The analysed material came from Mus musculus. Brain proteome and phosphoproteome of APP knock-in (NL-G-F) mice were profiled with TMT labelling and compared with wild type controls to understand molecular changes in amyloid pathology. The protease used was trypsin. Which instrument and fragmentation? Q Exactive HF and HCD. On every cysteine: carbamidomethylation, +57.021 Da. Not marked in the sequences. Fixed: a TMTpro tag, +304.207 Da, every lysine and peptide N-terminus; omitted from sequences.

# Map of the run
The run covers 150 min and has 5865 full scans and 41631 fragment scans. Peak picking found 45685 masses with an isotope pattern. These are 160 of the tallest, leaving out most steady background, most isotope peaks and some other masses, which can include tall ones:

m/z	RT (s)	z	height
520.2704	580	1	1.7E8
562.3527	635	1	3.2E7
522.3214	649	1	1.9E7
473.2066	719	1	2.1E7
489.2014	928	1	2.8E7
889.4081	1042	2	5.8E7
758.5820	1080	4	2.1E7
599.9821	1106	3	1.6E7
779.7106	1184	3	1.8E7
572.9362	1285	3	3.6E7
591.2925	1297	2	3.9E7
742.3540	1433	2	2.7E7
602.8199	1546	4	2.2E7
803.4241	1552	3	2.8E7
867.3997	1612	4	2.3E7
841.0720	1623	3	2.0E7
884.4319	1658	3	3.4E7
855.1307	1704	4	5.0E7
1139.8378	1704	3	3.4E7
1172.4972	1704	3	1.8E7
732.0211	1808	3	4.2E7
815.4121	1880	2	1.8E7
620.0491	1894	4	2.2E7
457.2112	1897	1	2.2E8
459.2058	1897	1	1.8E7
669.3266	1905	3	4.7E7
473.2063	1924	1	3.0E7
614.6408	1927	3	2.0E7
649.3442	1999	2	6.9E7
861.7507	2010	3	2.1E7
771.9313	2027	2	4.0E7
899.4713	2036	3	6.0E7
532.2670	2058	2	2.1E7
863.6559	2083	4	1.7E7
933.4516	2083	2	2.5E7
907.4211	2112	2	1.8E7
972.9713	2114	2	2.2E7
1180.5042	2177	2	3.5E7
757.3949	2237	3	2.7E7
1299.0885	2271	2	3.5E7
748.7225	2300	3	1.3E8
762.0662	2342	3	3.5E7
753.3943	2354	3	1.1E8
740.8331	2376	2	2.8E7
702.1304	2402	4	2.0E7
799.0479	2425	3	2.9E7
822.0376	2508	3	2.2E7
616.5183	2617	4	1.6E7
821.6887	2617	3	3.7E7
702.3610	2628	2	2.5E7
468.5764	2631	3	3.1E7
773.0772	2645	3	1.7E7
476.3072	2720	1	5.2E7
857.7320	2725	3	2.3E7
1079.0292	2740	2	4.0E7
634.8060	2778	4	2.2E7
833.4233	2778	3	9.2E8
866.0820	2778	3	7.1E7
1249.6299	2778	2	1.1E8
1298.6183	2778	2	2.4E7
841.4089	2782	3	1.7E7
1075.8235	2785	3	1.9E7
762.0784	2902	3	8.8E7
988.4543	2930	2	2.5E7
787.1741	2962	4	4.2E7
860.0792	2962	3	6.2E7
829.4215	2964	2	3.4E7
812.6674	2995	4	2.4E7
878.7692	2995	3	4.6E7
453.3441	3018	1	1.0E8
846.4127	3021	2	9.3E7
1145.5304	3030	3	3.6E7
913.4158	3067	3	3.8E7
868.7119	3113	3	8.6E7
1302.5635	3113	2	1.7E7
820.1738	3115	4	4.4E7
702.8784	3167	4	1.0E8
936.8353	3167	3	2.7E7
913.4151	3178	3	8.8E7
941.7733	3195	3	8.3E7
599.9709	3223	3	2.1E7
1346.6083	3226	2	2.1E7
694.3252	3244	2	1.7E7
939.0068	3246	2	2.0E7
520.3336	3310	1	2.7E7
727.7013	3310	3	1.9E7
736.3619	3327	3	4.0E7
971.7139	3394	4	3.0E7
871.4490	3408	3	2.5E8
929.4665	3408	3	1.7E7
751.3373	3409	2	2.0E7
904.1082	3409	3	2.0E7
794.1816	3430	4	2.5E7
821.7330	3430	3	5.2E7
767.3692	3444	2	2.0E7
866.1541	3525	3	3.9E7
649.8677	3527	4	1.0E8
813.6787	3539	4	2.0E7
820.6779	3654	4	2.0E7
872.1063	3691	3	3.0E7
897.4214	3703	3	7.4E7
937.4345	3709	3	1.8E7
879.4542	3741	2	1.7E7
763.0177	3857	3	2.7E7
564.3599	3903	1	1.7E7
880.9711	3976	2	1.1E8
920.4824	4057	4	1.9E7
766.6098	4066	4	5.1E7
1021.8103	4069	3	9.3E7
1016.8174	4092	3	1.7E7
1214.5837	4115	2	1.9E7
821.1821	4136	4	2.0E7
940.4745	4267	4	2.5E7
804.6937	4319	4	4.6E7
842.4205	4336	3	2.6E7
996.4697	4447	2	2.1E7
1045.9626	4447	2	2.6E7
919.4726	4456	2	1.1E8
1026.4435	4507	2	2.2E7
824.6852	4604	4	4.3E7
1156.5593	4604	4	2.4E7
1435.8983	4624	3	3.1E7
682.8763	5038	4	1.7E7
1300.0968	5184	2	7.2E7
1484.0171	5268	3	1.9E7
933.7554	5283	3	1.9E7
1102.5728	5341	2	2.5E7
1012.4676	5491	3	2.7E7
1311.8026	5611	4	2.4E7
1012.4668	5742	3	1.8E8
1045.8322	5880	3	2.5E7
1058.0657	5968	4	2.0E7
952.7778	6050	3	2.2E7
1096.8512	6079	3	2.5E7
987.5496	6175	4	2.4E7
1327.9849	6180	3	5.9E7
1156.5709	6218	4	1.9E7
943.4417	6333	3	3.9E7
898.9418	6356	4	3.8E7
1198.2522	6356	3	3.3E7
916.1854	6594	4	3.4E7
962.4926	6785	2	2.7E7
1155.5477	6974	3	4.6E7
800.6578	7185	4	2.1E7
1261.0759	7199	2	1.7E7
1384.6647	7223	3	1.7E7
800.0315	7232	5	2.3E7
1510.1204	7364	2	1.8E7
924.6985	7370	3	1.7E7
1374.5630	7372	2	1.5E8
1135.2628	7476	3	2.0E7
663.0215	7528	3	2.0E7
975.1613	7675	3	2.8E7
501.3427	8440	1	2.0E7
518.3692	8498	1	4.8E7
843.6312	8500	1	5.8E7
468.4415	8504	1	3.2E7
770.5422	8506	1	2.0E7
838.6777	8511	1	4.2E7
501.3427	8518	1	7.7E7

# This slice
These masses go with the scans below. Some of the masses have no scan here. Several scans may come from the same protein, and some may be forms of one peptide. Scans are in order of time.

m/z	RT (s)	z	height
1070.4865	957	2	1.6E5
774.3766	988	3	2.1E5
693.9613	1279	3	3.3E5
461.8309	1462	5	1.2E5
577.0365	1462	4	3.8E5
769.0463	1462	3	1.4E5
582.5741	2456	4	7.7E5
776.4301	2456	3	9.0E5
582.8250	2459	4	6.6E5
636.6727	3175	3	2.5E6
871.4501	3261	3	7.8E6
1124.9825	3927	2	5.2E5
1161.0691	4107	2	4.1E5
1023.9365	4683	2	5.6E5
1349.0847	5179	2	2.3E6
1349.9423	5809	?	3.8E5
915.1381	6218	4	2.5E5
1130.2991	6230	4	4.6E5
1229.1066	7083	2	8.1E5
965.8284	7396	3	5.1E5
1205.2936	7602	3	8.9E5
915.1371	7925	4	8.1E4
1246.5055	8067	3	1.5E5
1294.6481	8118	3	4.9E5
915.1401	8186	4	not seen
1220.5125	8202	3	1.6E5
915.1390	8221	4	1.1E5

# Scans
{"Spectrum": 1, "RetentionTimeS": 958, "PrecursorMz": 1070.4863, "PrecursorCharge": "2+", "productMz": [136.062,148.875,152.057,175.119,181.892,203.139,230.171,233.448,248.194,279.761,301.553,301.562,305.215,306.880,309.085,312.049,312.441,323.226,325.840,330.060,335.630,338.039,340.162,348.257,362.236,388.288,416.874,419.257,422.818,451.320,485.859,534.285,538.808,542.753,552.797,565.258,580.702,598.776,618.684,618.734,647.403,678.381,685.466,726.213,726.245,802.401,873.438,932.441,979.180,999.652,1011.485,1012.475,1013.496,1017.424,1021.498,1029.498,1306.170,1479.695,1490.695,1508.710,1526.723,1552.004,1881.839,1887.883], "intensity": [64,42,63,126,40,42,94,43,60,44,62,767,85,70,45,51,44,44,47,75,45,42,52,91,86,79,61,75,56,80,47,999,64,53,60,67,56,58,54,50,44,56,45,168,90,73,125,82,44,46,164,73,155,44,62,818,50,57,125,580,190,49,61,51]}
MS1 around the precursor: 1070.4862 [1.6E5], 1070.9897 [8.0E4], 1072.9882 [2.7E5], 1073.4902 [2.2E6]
Assignments: 175.119 = y1, 305.215 = intact tag, 340.162 = PGGGA internal, 362.236 = b1, 419.257 = b2, 534.285 = b3, 565.258 = y5, 802.401 = b7, 873.438 = b8, 932.441 = y9, 1011.485 = y10-H2O, 1012.475 = y10-NH3, 1013.496 = b10-H3PO4, 1021.498 = precursor-H3PO4++, 1029.498 = y10, 1508.710 = y17-H3PO4
Interpretation: GGDPGGGAAS(ph)PPQAASSSER
Confidence: fairly high
Source protein: Cadherin-22 (Cdh22, Q9WTP5)

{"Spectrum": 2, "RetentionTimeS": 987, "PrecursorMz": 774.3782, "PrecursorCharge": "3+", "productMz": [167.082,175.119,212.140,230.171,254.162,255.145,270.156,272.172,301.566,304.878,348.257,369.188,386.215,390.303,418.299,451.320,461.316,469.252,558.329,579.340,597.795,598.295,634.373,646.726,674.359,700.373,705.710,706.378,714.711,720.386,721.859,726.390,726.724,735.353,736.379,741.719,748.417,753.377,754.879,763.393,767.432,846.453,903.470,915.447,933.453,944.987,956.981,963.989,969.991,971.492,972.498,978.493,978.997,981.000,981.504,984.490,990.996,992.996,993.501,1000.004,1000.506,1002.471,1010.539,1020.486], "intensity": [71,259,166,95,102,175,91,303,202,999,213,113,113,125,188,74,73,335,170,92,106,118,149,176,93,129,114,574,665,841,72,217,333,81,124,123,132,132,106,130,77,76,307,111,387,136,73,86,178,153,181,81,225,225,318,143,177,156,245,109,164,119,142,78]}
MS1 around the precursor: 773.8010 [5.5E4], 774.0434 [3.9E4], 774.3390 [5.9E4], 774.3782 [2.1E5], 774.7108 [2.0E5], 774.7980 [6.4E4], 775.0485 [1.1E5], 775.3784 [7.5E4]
Assignments: 175.119 = y1, 254.162 = y2-H2O, 255.145 = y2-NH3, 272.172 = y2, 369.188 = y3-NH3, 386.215 = y3, 390.303 = a1, 418.299 = b1, 469.252 = y4-CH4SO, 579.340 = b7++, 598.295 = y5-CH4SO, 634.373 = b3, 735.353 = y6-CH4SO, 741.719 = precursor-H3PO4+++, 748.417 = b4, 753.377 = b10-NH3++, 933.453 = y8-CH4SO
Interpretation: ISENPRRS(ph)PTHEM(ox)NPR
Confidence: low
Other contenders: ISENPRRSPT(ph)HEM(ox)NPR [very low]
The site of the modification is ambiguous.
Source protein: Opalin (Opalin, Q7M750)

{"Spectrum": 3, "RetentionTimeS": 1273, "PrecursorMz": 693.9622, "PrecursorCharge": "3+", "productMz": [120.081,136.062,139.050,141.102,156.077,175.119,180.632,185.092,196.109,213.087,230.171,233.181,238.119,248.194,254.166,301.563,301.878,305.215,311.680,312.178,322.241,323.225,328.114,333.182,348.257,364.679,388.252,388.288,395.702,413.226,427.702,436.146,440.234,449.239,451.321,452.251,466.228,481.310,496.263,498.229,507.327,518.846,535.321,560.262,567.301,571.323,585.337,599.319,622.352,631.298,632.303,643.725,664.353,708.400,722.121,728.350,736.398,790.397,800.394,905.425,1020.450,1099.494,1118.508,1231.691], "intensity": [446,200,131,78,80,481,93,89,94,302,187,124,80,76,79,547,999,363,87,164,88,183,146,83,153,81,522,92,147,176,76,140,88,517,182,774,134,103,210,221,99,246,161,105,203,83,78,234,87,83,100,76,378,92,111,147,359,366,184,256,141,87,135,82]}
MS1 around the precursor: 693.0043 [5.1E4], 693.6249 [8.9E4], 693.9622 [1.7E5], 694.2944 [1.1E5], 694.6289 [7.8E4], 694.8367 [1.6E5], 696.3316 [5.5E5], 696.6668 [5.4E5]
Assignments: 120.081 = Imm-F, 305.215 = intact tag, 395.702 = y4++, 451.321 = y1, 452.251 = b1, 535.321 = b2-CH4SO, 571.323 = a2, 599.319 = b2, 728.350 = b3, 790.397 = y4
Interpretation: M(ox)FES(ph)LDS(ph)SAT(ph)K
Confidence: very low
Other contenders: M(ox)FES(ph)LDS(ph)S(ph)ATK [very low]; M(ox)FES(ph)LDSS(ph)AT(ph)K [very low]; M(ox)FESLDS(ph)S(ph)AT(ph)K [very low]
The site of the modification is ambiguous.
Source protein: Coiled-coil domain-containing protein 32 (Ccdc32, Q8BS39)

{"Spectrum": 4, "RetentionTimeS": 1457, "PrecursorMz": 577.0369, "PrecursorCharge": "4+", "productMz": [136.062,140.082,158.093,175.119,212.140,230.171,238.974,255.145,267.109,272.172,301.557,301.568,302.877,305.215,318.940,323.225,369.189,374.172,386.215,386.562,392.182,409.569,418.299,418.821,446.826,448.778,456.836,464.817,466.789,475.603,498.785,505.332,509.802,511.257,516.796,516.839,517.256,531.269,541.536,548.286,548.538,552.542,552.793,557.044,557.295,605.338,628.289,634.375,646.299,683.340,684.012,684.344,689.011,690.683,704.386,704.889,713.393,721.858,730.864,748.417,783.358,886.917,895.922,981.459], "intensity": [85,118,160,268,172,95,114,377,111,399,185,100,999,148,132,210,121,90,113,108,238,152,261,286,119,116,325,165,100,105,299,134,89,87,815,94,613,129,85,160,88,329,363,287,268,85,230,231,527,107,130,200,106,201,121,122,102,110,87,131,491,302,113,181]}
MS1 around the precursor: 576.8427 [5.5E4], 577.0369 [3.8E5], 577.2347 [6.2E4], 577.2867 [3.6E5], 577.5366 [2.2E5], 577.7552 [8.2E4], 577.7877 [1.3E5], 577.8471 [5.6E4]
Assignments: 158.093 = y1-NH3, 175.119 = y1, 255.145 = y2-NH3, 272.172 = y2, 305.215 = intact tag, 369.189 = y3-NH3, 386.215 = y3, 386.562 = b7+++, 392.182 = y6++, 418.299 = b1, 505.332 = b2, 517.256 = y4, 552.542 = precursor-H3PO4++++, 552.793 = precursor-H3PO4++++ iso1, 628.289 = y5-H2O, 634.375 = b3, 646.299 = y5, 748.417 = b4, 783.358 = y6, 981.459 = y8
Interpretation: ISENPRRS(ph)PTHEMNPR
Confidence: high
Source protein: Opalin (Opalin, Q7M750)

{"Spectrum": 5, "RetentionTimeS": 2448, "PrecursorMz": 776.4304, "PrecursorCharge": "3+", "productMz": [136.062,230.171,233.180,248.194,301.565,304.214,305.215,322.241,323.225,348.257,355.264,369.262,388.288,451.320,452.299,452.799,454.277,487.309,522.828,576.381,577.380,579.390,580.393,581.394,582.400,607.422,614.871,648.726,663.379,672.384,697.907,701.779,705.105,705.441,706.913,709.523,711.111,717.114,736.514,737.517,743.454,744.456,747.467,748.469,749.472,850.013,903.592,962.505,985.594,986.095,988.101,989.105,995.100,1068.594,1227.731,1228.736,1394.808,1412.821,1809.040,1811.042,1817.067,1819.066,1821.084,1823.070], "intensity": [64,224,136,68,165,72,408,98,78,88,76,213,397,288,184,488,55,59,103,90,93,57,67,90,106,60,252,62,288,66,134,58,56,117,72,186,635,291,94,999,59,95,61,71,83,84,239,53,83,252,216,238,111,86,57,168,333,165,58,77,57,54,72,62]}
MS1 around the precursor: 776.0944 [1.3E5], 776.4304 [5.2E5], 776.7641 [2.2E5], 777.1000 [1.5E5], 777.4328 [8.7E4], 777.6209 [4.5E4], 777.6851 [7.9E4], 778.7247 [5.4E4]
Assignments: 304.214 = y2++, 305.215 = intact tag, 369.262 = b1++, 451.320 = y1, 452.299 = b3-H3PO4++, 452.799 = y5++, 454.277 = PTVR internal, 487.309 = y6-H3PO4++, 522.828 = y7-H3PO4++, 607.422 = y2, 614.871 = y9-H3PO4++, 709.523 = a1, 737.517 = b1, 903.592 = b3-H3PO4, 1228.736 = y9-H3PO4
Interpretation: KPS(ph)PSAS(ph)PTVRK
Confidence: high
Source protein: MICAL-like protein 1 (Micall1, Q8BGT6)

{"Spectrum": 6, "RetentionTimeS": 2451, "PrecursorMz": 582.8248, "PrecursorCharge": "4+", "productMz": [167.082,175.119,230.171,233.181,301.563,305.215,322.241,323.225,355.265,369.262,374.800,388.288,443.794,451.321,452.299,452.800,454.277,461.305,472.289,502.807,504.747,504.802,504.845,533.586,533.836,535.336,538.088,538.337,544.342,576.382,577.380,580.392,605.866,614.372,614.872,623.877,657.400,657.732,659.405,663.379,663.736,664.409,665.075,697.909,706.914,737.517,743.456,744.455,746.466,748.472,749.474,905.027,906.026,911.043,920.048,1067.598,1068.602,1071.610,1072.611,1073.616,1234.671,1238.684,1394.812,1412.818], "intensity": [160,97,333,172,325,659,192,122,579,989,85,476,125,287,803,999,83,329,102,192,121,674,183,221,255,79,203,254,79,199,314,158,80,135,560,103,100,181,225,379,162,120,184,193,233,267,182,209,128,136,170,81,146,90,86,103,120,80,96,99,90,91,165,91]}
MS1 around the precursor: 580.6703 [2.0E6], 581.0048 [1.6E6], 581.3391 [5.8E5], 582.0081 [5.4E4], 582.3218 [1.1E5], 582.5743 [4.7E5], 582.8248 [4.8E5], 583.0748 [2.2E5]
Assignments: 305.215 = intact tag, 369.262 = b1++, 443.794 = y5-H2O++, 451.321 = y1, 452.299 = b3-H3PO4++, 452.800 = y5++, 454.277 = PTVR internal, 544.342 = b5-H3PO4++, 614.872 = y9-H3PO4++, 737.517 = b1, 1238.684 = b6-H2O
Interpretation: KPS(ph)PSAS(ph)PTVRK isolated at M+1
Confidence: very low
Source protein: MICAL-like protein 1 (Micall1, Q8BGT6), if the peptide is right

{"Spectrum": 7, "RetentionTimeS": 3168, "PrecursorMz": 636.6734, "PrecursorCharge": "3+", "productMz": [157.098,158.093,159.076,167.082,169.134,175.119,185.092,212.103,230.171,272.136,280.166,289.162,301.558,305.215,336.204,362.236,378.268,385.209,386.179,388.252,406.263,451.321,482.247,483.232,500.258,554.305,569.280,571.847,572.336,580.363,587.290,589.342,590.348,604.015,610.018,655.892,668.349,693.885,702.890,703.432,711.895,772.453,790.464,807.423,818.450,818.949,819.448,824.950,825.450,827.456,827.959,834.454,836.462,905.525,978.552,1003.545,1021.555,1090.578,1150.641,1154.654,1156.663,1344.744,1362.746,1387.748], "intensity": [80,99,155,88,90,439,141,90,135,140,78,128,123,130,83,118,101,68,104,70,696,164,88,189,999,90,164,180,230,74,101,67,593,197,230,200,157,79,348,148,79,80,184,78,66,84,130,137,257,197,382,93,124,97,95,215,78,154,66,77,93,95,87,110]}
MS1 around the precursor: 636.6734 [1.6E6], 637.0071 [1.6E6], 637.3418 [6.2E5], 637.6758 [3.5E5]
Assignments: 157.098 = PS-CO internal, 158.093 = y1-NH3, 167.082 = PS-H2O internal, 175.119 = y1, 185.092 = PS internal, 212.103 = PN internal, 272.136 = y2-NH3, 289.162 = y2, 305.215 = intact tag, 378.268 = a1, 385.209 = PSIS internal, 386.179 = y3-NH3, 406.263 = b1, 482.247 = y4-H2O, 483.232 = y4-NH3, 500.258 = y4, 554.305 = y10-H3PO4++, 569.280 = y5-H3PO4, 571.847 = b8++, 572.336 = b3-H2O, 590.348 = b3, 604.015 = precursor-H3PO4+++, 655.892 = b10-H3PO4++, 668.349 = y6-H3PO4, 702.890 = y13-H3PO4++, 703.432 = b4, 772.453 = b5-H2O, 790.464 = b5
Interpretation: TPSISPVRVS(ph)PNNR
Confidence: high
Source protein: Catenin delta-2 (Ctnnd2, O35927)

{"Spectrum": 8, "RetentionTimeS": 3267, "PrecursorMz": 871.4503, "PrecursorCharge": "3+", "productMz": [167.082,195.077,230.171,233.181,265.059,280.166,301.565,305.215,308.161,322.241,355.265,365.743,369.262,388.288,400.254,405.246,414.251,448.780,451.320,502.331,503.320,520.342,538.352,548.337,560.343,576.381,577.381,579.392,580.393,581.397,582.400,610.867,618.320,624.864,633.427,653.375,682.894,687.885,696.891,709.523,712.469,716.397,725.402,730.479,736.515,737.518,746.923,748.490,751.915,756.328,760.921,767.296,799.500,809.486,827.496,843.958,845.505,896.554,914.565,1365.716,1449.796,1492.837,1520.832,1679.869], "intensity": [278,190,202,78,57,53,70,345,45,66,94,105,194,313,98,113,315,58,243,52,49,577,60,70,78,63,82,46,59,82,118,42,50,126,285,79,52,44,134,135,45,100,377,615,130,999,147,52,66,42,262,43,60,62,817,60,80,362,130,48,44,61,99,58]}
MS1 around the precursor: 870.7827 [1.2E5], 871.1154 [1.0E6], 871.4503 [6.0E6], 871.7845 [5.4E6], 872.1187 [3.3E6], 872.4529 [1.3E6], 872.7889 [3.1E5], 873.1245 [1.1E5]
Assignments: 265.059 = PS(ph) internal, 305.215 = intact tag, 365.743 = y4-H3PO4++, 369.262 = b1++, 451.320 = y1, 503.320 = b4++, 520.342 = y2-H3PO4, 560.343 = b5++, 618.320 = y2, 624.864 = b6++, 633.427 = y3-H3PO4, 653.375 = b7++, 687.885 = b8-H2O++, 696.891 = b8++, 709.523 = a1, 716.397 = b9-H2O++, 725.402 = b9++, 730.479 = y4-H3PO4, 737.518 = b1, 751.915 = b10-H2O++, 760.921 = b10++, 843.958 = b12-H3PO4++, 1449.796 = b9, 1492.837 = a10, 1520.832 = b10
Interpretation: KPGNNEGSGAPS(ph)PLS(ph)K
Confidence: high
Source protein: Clathrin coat assembly protein AP180 (Snap91, Q61548)

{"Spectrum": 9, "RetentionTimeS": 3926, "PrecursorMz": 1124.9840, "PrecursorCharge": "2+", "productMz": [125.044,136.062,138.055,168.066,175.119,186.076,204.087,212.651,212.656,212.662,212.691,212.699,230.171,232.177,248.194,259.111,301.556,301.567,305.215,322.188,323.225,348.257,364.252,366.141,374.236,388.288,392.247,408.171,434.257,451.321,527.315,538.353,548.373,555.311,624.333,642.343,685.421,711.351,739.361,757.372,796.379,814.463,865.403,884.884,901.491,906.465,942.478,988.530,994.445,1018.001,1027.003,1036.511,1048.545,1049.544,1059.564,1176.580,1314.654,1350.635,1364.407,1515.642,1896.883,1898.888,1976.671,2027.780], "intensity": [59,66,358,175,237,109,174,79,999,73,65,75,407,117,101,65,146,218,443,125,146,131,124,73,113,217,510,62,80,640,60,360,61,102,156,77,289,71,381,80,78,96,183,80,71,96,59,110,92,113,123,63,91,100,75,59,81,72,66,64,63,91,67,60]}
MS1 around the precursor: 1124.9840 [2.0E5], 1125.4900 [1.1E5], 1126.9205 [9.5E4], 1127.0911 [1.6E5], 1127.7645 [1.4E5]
Assignments: 305.215 = intact tag, 364.252 = a1, 392.247 = b1, 451.321 = y1, 527.315 = a2, 538.353 = y2, 555.311 = b2, 624.333 = b3-H3PO4, 685.421 = y3, 739.361 = b4-H3PO4, 796.379 = b5-H3PO4, 814.463 = y4, 901.491 = y5, 988.530 = y6, 1059.564 = y7, 1314.654 = y10-H3PO4
Interpretation: SYS(ph)DGS(ph)EASSEFSK
Confidence: high
Source protein: Oxysterol-binding protein-related protein 3 (Osbpl3, Q9DBS9)

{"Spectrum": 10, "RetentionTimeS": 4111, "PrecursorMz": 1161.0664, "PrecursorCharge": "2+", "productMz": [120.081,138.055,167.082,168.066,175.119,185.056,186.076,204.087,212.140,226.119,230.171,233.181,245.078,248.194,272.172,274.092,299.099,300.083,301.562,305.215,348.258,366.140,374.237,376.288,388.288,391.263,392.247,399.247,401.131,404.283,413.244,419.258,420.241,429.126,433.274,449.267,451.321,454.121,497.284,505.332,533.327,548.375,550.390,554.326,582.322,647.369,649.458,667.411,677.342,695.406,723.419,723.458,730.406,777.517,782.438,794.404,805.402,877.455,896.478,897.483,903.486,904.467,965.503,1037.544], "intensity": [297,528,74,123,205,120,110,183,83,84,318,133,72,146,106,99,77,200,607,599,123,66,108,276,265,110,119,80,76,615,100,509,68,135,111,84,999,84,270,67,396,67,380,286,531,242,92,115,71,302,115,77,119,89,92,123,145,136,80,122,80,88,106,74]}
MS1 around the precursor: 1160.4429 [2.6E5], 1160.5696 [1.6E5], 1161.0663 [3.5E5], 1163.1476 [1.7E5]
Assignments: 305.215 = intact tag, 391.263 = a1, 419.258 = b1, 451.321 = y1, 550.390 = y2, 554.326 = a2, 582.322 = b2, 649.458 = y3, 667.411 = a3, 695.406 = b3, 777.517 = y5, 782.438 = b4, 896.478 = b5, 897.483 = b5 iso1, 965.503 = b6-H3PO4
Interpretation: NYISNS(ph)AQS(ph)NGAVVK isolated at M+1
Confidence: fairly high
Other contenders: NYISNS(ph)AQS(ph)N(deam)GAVVK [very low]
The 1 Da shift has two readings: isotope or deamidation.
Source protein: Neurexin-2 (Nrxn2, E9Q7X7) (or a close relative)

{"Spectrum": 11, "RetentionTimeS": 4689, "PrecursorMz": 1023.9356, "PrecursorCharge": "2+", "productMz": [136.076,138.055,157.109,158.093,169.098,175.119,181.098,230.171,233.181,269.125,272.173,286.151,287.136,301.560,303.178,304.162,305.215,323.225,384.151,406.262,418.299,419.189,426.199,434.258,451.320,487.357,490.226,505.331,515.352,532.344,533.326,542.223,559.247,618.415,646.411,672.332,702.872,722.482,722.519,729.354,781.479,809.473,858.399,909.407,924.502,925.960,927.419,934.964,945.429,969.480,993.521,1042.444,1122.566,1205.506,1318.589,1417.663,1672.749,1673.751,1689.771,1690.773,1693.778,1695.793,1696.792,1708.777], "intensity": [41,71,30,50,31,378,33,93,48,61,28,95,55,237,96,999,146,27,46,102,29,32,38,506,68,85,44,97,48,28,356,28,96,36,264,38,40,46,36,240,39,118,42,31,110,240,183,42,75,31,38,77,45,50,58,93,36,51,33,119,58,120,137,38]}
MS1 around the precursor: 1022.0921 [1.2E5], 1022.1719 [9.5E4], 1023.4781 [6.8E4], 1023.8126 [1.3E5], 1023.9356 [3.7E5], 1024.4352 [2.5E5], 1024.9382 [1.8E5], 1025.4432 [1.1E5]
Assignments: 136.076 = Imm-Y, 157.109 = y1-H2O, 158.093 = y1-NH3, 175.119 = y1, 286.151 = y2-H2O, 287.136 = y2-NH3, 304.162 = y2, 305.215 = intact tag, 406.262 = a1, 419.189 = y3, 434.258 = b1, 490.226 = y4, 505.331 = a2, 533.326 = b2, 559.247 = y5-H3PO4, 618.415 = a3, 646.411 = b3, 672.332 = y6-H3PO4, 729.354 = y7-H3PO4, 781.479 = a4, 809.473 = b4, 858.399 = y8-H3PO4, 924.502 = b5, 993.521 = b6-H3PO4, 1122.566 = b7-H3PO4
Interpretation: EVLYDS(ph)EGLS(ph)ADER
Confidence: high
Source protein: Splicing factor, arginine/serine-rich 19 (Scaf1, Q5U4C3)

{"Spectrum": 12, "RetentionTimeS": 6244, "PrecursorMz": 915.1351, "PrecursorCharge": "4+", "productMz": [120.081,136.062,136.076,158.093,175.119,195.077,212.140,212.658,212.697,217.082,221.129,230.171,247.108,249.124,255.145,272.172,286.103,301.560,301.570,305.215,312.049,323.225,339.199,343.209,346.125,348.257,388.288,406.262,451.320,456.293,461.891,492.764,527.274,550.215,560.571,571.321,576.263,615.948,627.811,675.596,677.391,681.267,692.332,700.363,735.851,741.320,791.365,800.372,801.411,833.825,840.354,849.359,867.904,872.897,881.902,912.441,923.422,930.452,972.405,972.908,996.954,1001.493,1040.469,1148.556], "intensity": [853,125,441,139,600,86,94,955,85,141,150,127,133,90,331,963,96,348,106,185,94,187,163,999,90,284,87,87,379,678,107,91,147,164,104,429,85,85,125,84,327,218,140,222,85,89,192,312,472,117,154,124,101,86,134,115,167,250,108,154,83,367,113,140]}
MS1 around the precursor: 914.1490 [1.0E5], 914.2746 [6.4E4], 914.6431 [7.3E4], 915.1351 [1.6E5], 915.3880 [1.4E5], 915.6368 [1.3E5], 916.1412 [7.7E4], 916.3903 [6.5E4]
Assignments: 120.081 = Imm-F, 136.076 = Imm-Y, 158.093 = y1-NH3, 175.119 = y1, 217.082 = TD internal, 221.129 = TF-CO internal, 249.124 = TF internal, 255.145 = y2-NH3, 272.172 = y2, 305.215 = intact tag, 339.199 = b3++, 343.209 = y3, 346.125 = ESE internal, 456.293 = y4, 492.764 = b6-H3PO4++, 571.321 = y5, 576.263 = b7-H3PO4++, 677.391 = b3, 700.363 = y6, 741.320 = b10-H3PO4++, 791.365 = y14-NH3++, 801.411 = y7, 833.825 = b11++, 849.359 = b12-H3PO4++, 912.441 = y8-H2O, 930.452 = y8, 1001.493 = y9, 1148.556 = y10
Interpretation: RTDS(ph)THS(ph)SNESEYTFSSEFAETEDIAPR
Confidence: low
Other contenders: RTDST(ph)HS(ph)SNESEYTFSSEFAETEDIAPR [very low]; RTDS(ph)T(ph)HSSNESEYTFSSEFAETEDIAPR [very low]; RTDS(ph)THSS(ph)NESEYTFSSEFAETEDIAPR [very low]
The site of the modification is ambiguous.
Source protein: Unconventional myosin-Va (Myo5a, Q99104)

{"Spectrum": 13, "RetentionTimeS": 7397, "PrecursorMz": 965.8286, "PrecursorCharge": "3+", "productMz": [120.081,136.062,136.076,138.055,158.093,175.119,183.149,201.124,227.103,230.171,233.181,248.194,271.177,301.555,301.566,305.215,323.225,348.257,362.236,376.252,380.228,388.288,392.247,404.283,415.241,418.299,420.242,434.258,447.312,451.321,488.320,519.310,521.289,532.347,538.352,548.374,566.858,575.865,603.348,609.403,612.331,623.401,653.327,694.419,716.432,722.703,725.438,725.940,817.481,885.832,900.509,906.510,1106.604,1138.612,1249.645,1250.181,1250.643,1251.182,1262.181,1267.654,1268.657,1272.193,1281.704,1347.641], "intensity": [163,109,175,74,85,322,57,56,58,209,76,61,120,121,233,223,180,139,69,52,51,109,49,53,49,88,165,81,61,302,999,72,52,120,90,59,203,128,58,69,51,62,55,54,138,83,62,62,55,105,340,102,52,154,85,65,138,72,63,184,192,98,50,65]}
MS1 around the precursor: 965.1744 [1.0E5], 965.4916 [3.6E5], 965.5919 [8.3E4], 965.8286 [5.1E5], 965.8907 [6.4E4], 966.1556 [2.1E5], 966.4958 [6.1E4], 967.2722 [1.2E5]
Assignments: 136.076 = Imm-Y, 158.093 = y1-NH3, 175.119 = y1, 271.177 = y2-NH3, 305.215 = intact tag, 447.312 = b2++, 488.320 = y4, 532.347 = b4-H3PO4++, 575.865 = b5-H3PO4++, 603.348 = y5, 716.432 = y6, 725.438 = b8-H3PO4++, 725.940 = b8-H3PO4++ iso1, 817.481 = y7, 1249.645 = y11-H3PO4, 1250.643 = y11-H3PO4 iso1
Interpretation: KRTS(ph)SIADEGT(ph)YTLDSILR isolated at M+1
Confidence: very low
Other contenders: KRTS(ph)S(ph)IADEGTYTLDSILR isolated at M+1 [very low]; KRT(ph)SSIADEGT(ph)YTLDSILR isolated at M+1 [very low]; KRT(ph)SS(ph)IADEGTYTLDSILR isolated at M+1 [very low]
The site of the modification is ambiguous.
Source protein: Unconventional myosin-Va (Myo5a, Q99104), if the peptide is right

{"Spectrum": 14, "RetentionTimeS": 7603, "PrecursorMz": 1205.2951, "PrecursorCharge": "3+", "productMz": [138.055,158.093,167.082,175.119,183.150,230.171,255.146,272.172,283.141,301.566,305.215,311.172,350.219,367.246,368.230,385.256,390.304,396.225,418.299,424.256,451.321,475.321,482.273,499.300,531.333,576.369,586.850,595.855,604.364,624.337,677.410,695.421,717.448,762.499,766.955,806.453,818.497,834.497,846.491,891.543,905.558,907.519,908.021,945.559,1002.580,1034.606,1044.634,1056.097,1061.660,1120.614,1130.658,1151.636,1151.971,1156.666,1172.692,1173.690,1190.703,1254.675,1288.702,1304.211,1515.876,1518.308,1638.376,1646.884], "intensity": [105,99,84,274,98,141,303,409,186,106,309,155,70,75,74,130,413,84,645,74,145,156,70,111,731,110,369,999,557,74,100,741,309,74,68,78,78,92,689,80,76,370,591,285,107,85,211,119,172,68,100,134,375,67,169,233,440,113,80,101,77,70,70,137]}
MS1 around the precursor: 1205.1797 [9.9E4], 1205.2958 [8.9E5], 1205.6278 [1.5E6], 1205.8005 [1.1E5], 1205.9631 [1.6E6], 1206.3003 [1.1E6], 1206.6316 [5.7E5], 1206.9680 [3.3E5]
Assignments: 158.093 = y1-NH3, 175.119 = y1, 255.146 = y2-NH3, 272.172 = y2, 283.141 = PGQ internal, 305.215 = intact tag, 311.172 = PVN internal, 367.246 = y3-H2O, 368.230 = y3-NH3, 385.256 = y3, 390.304 = a1, 396.225 = PGQI internal, 418.299 = b1, 424.256 = PVNI internal, 475.321 = b2, 482.273 = y4-NH3, 499.300 = y4, 531.333 = y9++, 576.369 = a3, 586.850 = y10-H2O++, 595.855 = y10++, 604.364 = b3, 624.337 = PGQIID internal, 677.410 = PIRPVN internal, 695.421 = y6, 717.448 = b4, 818.497 = a5, 834.497 = y7-NH3, 846.491 = b5, 907.519 = y16++, 908.021 = y16++ iso1, 945.559 = b6, 1002.580 = b7, 1044.634 = y9-NH3, 1061.660 = y9, 1172.692 = y10-H2O, 1173.690 = y10-H2O iso1, 1190.703 = y10, 1288.702 = y11-NH3
Interpretation: IGELEVGQM(ox)ENIS(ph)PGQIIDEPIRPVNIPR
Confidence: high
Source protein: Unconventional myosin-Va (Myo5a, Q99104)

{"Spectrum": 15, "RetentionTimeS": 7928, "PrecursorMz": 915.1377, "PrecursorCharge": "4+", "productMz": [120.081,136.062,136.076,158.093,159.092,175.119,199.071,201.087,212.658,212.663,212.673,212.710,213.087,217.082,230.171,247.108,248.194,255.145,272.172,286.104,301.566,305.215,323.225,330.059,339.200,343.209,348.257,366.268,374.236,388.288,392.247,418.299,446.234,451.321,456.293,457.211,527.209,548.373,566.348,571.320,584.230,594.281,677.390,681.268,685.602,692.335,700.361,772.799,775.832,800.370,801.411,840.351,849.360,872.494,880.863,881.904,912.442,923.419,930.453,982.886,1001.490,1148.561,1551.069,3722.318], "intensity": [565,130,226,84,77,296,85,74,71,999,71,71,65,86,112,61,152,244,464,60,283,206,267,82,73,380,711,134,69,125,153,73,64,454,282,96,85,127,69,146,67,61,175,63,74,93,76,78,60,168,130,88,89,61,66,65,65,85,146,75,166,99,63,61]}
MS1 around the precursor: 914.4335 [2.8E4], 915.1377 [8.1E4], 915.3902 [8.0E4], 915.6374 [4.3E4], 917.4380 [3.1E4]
Assignments: 120.081 = Imm-F, 136.076 = Imm-Y, 158.093 = y1-NH3, 175.119 = y1, 255.145 = y2-NH3, 272.172 = y2, 305.215 = intact tag, 339.200 = b3++, 343.209 = y3, 456.293 = y4, 527.209 = b10+++, 571.320 = y5, 677.390 = b3, 700.361 = y6, 801.411 = y7, 849.360 = b12-H3PO4++, 912.442 = y8-H2O, 923.419 = y16-NH3++, 930.453 = y8, 1001.490 = y9, 1148.561 = y10
Interpretation: RTDSTHS(ph)S(ph)NESEYTFSSEFAETEDIAPR
Confidence: very low
Other contenders: RTDSTHS(ph)SNES(ph)EYTFSSEFAETEDIAPR [very low]; RTDST(ph)HS(ph)SNESEYTFSSEFAETEDIAPR [very low]; RTDS(ph)THS(ph)SNESEYTFSSEFAETEDIAPR [very low]
The site of the modification is ambiguous.
Source protein: Unconventional myosin-Va (Myo5a, Q99104), if the peptide is right

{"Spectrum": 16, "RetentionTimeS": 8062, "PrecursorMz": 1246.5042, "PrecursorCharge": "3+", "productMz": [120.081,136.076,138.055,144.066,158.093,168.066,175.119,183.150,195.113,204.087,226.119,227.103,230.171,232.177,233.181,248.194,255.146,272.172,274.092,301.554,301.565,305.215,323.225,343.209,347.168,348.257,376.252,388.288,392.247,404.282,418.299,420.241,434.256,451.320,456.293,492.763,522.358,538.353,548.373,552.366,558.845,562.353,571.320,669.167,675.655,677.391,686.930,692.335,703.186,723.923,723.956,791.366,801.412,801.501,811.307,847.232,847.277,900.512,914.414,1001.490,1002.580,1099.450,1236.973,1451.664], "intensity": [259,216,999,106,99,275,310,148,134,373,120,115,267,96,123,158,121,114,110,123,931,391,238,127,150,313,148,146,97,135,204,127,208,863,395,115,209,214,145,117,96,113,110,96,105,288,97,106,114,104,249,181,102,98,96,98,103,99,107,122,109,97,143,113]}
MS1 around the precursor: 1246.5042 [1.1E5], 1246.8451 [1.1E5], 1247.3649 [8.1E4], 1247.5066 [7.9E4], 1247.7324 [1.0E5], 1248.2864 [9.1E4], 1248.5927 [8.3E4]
Assignments: 120.081 = Imm-F, 136.076 = Imm-Y, 158.093 = y1-NH3, 175.119 = y1, 255.146 = y2-NH3, 272.172 = y2, 305.215 = intact tag, 343.209 = y3, 456.293 = y4, 492.763 = b6-H3PO4++, 571.320 = y5, 677.391 = b3, 801.412 = y7, 1001.490 = y9, 1451.664 = y13
Interpretation: RTDS(ph)THS(ph)S(ph)NESEYTFSSEFAETEDIAPR
Confidence: very low
Other contenders: RTDS(ph)THS(ph)SNES(ph)EYTFSSEFAETEDIAPR [very low]; RTDST(ph)HS(ph)S(ph)NESEYTFSSEFAETEDIAPR [very low]; RTDST(ph)HS(ph)SNES(ph)EYTFSSEFAETEDIAPR [very low]
The site of the modification is ambiguous.
Source protein: Unconventional myosin-Va (Myo5a, Q99104), if the peptide is right

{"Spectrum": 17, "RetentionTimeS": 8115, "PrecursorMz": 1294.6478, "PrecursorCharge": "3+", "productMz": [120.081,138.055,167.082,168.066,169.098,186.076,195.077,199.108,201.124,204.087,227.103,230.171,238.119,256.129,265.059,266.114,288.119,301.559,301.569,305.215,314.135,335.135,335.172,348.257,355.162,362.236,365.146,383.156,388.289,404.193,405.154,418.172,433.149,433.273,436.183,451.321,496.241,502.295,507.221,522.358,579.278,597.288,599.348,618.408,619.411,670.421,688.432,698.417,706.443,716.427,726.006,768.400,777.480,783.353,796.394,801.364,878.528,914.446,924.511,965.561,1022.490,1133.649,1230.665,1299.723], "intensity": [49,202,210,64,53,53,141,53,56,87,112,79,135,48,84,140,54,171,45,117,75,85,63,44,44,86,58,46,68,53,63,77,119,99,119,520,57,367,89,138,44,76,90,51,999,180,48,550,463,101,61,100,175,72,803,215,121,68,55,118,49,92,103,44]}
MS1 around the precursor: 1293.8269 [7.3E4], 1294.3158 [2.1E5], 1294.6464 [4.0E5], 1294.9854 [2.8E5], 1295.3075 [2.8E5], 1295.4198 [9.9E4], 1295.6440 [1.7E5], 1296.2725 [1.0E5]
Assignments: 120.081 = Imm-F, 169.098 = AP internal, 199.108 = PE-CO internal, 201.124 = SL internal, 227.103 = PE internal, 238.119 = PAS-H2O internal, 256.129 = PAS internal, 265.059 = S(ph)P internal, 288.119 = TAD internal, 305.215 = intact tag, 314.135 = PES internal, 362.236 = b1, 433.149 = APS(ph)P internal, 433.273 = b2, 451.321 = y1, 502.295 = b3-H3PO4, 522.358 = y2, 597.288 = PVPESS internal, 599.348 = b4-H3PO4, 619.411 = y3, 688.432 = y4-H2O, 698.417 = b5-H3PO4, 706.443 = y4, 768.400 = a5, 777.480 = y5, 796.394 = b5, 878.528 = y6, 924.511 = b7-H3PO4, 965.561 = y7, 1022.490 = b7, 1133.649 = y9, 1299.723 = y11-H3PO4
Interpretation: GAS(ph)PVPESSLTADLLSVDAFAAPS(ph)PASTASPAK isolated at M+1
Confidence: low
Other contenders: GAS(ph)PVPES(ph)SLTADLLSVDAFAAPSPASTASPAK isolated at M+1 [very low]; GAS(ph)PVPESS(ph)LTADLLSVDAFAAPSPASTASPAK isolated at M+1 [very low]; GAS(ph)PVPESSLTADLLS(ph)VDAFAAPSPASTASPAK isolated at M+1 [very low]
The site of the modification is ambiguous.
Source protein: Clathrin coat assembly protein AP180 (Snap91, Q61548)

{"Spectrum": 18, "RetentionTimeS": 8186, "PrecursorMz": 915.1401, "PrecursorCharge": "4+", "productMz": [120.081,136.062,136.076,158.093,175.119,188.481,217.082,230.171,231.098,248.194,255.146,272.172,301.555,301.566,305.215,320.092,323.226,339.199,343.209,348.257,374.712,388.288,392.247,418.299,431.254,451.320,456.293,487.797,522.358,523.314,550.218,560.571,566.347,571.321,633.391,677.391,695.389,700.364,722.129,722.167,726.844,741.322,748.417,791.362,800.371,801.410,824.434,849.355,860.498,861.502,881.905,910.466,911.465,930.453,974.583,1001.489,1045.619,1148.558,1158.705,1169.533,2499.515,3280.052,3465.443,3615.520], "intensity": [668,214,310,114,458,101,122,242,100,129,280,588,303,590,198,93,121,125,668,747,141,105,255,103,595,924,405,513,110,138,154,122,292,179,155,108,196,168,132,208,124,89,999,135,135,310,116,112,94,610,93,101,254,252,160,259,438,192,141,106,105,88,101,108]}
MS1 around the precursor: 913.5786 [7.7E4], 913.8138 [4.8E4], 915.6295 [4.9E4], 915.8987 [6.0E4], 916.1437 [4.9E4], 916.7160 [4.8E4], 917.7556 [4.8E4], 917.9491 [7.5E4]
Assignments: 120.081 = Imm-F, 136.076 = Imm-Y, 158.093 = y1-NH3, 175.119 = y1, 255.146 = y2-NH3, 272.172 = y2, 305.215 = intact tag, 339.199 = b3++, 343.209 = y3, 456.293 = y4, 571.321 = y5, 677.391 = b3, 700.364 = y6, 741.322 = b10-H3PO4++, 791.362 = y14-NH3++, 801.410 = y7, 849.355 = b12-H3PO4++, 930.453 = y8, 1001.489 = y9, 1148.558 = y10, 1169.533 = b7
Interpretation: RTDS(ph)THSS(ph)NESEYTFSSEFAETEDIAPR
Confidence: very low
Other contenders: RTDST(ph)HSS(ph)NESEYTFSSEFAETEDIAPR [very low]; RTDSTHS(ph)S(ph)NESEYTFSSEFAETEDIAPR [very low]; RTDS(ph)THS(ph)SNESEYTFSSEFAETEDIAPR [very low]
The site of the modification is ambiguous.
Source protein: Unconventional myosin-Va (Myo5a, Q99104), if the peptide is right

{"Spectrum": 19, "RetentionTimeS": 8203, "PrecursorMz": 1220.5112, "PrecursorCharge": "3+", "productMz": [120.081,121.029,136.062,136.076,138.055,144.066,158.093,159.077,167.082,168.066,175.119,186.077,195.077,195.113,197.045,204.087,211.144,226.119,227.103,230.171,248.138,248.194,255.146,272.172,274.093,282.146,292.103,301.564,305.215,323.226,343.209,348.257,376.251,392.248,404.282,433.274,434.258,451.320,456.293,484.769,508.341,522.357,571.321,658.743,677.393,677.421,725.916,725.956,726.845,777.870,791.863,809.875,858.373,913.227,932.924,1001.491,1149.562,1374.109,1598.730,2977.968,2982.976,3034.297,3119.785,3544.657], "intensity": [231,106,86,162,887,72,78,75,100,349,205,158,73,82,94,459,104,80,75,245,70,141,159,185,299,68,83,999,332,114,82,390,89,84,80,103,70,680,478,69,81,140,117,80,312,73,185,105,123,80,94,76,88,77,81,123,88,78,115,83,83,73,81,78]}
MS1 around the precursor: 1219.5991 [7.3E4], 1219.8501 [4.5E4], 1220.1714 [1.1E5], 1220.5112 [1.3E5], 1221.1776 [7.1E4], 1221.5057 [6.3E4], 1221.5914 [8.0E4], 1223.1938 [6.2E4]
Assignments: 120.081 = Imm-F, 136.076 = Imm-Y, 158.093 = y1-NH3, 175.119 = y1, 255.146 = y2-NH3, 272.172 = y2, 305.215 = intact tag, 343.209 = y3, 456.293 = y4, 571.321 = y5, 677.393 = b3, 858.373 = b12++, 1001.491 = y9, 1598.730 = y14
Interpretation: RTDSTHS(ph)SNESEY(ph)TFSSEFAETEDIAPR isolated at M+2
Confidence: very low
Other contenders: RTDS(ph)THSSN(deam)ESEY(ph)TFSSEFAETEDIAPR isolated at M+1 [very low]; RTDSTHSSNES(ph)EY(ph)TFSSEFAETEDIAPR isolated at M+2 [very low]; RTDSTHSS(ph)NESEY(ph)TFSSEFAETEDIAPR isolated at M+2 [very low]
Source protein: Unconventional myosin-Va (Myo5a, Q99104), if the peptide is right

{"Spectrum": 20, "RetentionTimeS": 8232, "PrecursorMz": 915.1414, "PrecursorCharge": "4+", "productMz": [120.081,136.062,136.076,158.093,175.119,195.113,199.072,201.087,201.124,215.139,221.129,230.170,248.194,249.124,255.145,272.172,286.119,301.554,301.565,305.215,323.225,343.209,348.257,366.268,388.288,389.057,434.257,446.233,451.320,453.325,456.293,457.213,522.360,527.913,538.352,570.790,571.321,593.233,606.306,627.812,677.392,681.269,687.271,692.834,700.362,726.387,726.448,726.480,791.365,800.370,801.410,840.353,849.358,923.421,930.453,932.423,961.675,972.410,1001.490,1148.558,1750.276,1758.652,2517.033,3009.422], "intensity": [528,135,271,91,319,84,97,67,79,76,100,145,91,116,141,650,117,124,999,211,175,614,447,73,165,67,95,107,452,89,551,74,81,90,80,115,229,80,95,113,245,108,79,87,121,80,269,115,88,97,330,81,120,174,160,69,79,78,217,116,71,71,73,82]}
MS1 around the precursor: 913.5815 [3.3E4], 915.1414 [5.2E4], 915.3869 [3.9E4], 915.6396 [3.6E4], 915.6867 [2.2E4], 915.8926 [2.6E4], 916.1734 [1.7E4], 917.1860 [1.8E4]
Assignments: 120.081 = Imm-F, 136.076 = Imm-Y, 158.093 = y1-NH3, 175.119 = y1, 201.087 = AE internal, 221.129 = TF-CO internal, 249.124 = TF internal, 255.145 = y2-NH3, 272.172 = y2, 305.215 = intact tag, 343.209 = y3, 456.293 = y4, 457.213 = y8-NH3++, 571.321 = y5, 677.392 = b3, 687.271 = b14+++, 700.362 = y6, 791.365 = y14-NH3++, 801.410 = y7, 849.358 = b12-H3PO4++, 923.421 = y16-NH3++, 930.453 = y8, 1001.490 = y9, 1148.558 = y10
Interpretation: RTDS(ph)T(ph)HSSNESEYTFSSEFAETEDIAPR
Confidence: very low
Other contenders: RTDSTHS(ph)SNES(ph)EYTFSSEFAETEDIAPR [very low]; RTDS(ph)THS(ph)SNESEYTFSSEFAETEDIAPR [very low]; RTDST(ph)HS(ph)SNESEYTFSSEFAETEDIAPR [very low]
The site of the modification is ambiguous.
Source protein: Unconventional myosin-Va (Myo5a, Q99104), if the peptide is right

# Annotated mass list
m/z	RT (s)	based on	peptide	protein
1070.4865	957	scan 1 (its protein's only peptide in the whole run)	GGDPGGGAAS(ph)PPQAASSSER	Cdh22 (rests on one peptide)
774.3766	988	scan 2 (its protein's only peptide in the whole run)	ISENPRRS(ph)PTHEM(ox)NPR (site uncertain)	Opalin (rests on one peptide)
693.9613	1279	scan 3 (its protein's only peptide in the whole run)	M(ox)FES(ph)LDS(ph)SAT(ph)K (site uncertain)	Ccdc32 (rests on one peptide)
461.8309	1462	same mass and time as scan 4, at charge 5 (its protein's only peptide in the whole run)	ISENPRRS(ph)PTHEMNPR	Opalin (rests on one peptide)
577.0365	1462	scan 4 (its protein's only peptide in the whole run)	ISENPRRS(ph)PTHEMNPR	Opalin (rests on one peptide)
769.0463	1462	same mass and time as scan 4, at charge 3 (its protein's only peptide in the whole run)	ISENPRRS(ph)PTHEMNPR	Opalin (rests on one peptide)
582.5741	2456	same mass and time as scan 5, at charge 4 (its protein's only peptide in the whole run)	KPS(ph)PSAS(ph)PTVRK	Micall1 (rests on one peptide)
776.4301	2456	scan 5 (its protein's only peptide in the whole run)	KPS(ph)PSAS(ph)PTVRK	Micall1 (rests on one peptide)
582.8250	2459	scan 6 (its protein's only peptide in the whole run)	KPS(ph)PSAS(ph)PTVRK isolated at M+1 (only a guess)	Micall1, if the peptide is right (rests on one peptide)
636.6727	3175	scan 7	TPSISPVRVS(ph)PNNR	Ctnnd2
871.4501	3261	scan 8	KPGNNEGSGAPS(ph)PLS(ph)K	Snap91
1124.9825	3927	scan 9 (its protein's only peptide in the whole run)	SYS(ph)DGS(ph)EASSEFSK	Osbpl3 (rests on one peptide)
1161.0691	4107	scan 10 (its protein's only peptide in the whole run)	NYISNS(ph)AQS(ph)NGAVVK isolated at M+1	Nrxn2 (or a close relative) (rests on one peptide)
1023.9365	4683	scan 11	EVLYDS(ph)EGLS(ph)ADER	Scaf1
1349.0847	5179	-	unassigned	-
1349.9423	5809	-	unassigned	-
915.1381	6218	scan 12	RTDS(ph)THS(ph)SNESEYTFSSEFAETEDIAPR (site uncertain)	Myo5a
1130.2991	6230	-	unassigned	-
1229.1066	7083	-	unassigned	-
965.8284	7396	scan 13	KRTS(ph)SIADEGT(ph)YTLDSILR isolated at M+1 (only a guess)	Myo5a, if the peptide is right
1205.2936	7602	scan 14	IGELEVGQM(ox)ENIS(ph)PGQIIDEPIRPVNIPR	Myo5a
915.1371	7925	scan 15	RTDSTHS(ph)S(ph)NESEYTFSSEFAETEDIAPR (only a guess)	Myo5a, if the peptide is right
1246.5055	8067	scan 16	RTDS(ph)THS(ph)S(ph)NESEYTFSSEFAETEDIAPR (only a guess)	Myo5a, if the peptide is right
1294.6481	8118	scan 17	GAS(ph)PVPESSLTADLLSVDAFAAPS(ph)PASTASPAK isolated at M+1 (site uncertain)	Snap91
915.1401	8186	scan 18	RTDS(ph)THSS(ph)NESEYTFSSEFAETEDIAPR (only a guess)	Myo5a, if the peptide is right
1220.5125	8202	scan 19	RTDSTHS(ph)SNESEY(ph)TFSSEFAETEDIAPR isolated at M+2 (only a guess)	Myo5a, if the peptide is right
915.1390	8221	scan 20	RTDS(ph)T(ph)HSSNESEYTFSSEFAETEDIAPR (only a guess)	Myo5a, if the peptide is right

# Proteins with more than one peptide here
- Scans 8 and 17: 2 peptides of Clathrin coat assembly protein AP180 (Snap91, Q61548). These scans cover residues 289-304 and 598-630 of its 901 residues.
- Scans 12 and 14: 2 peptides of Unconventional myosin-Va (Myo5a, Q99104). These scans cover residues 1112-1139 and 1438-1466 of its 1853 residues. Scans 13, 15, 16, 18, 19 and 20 may belong here too.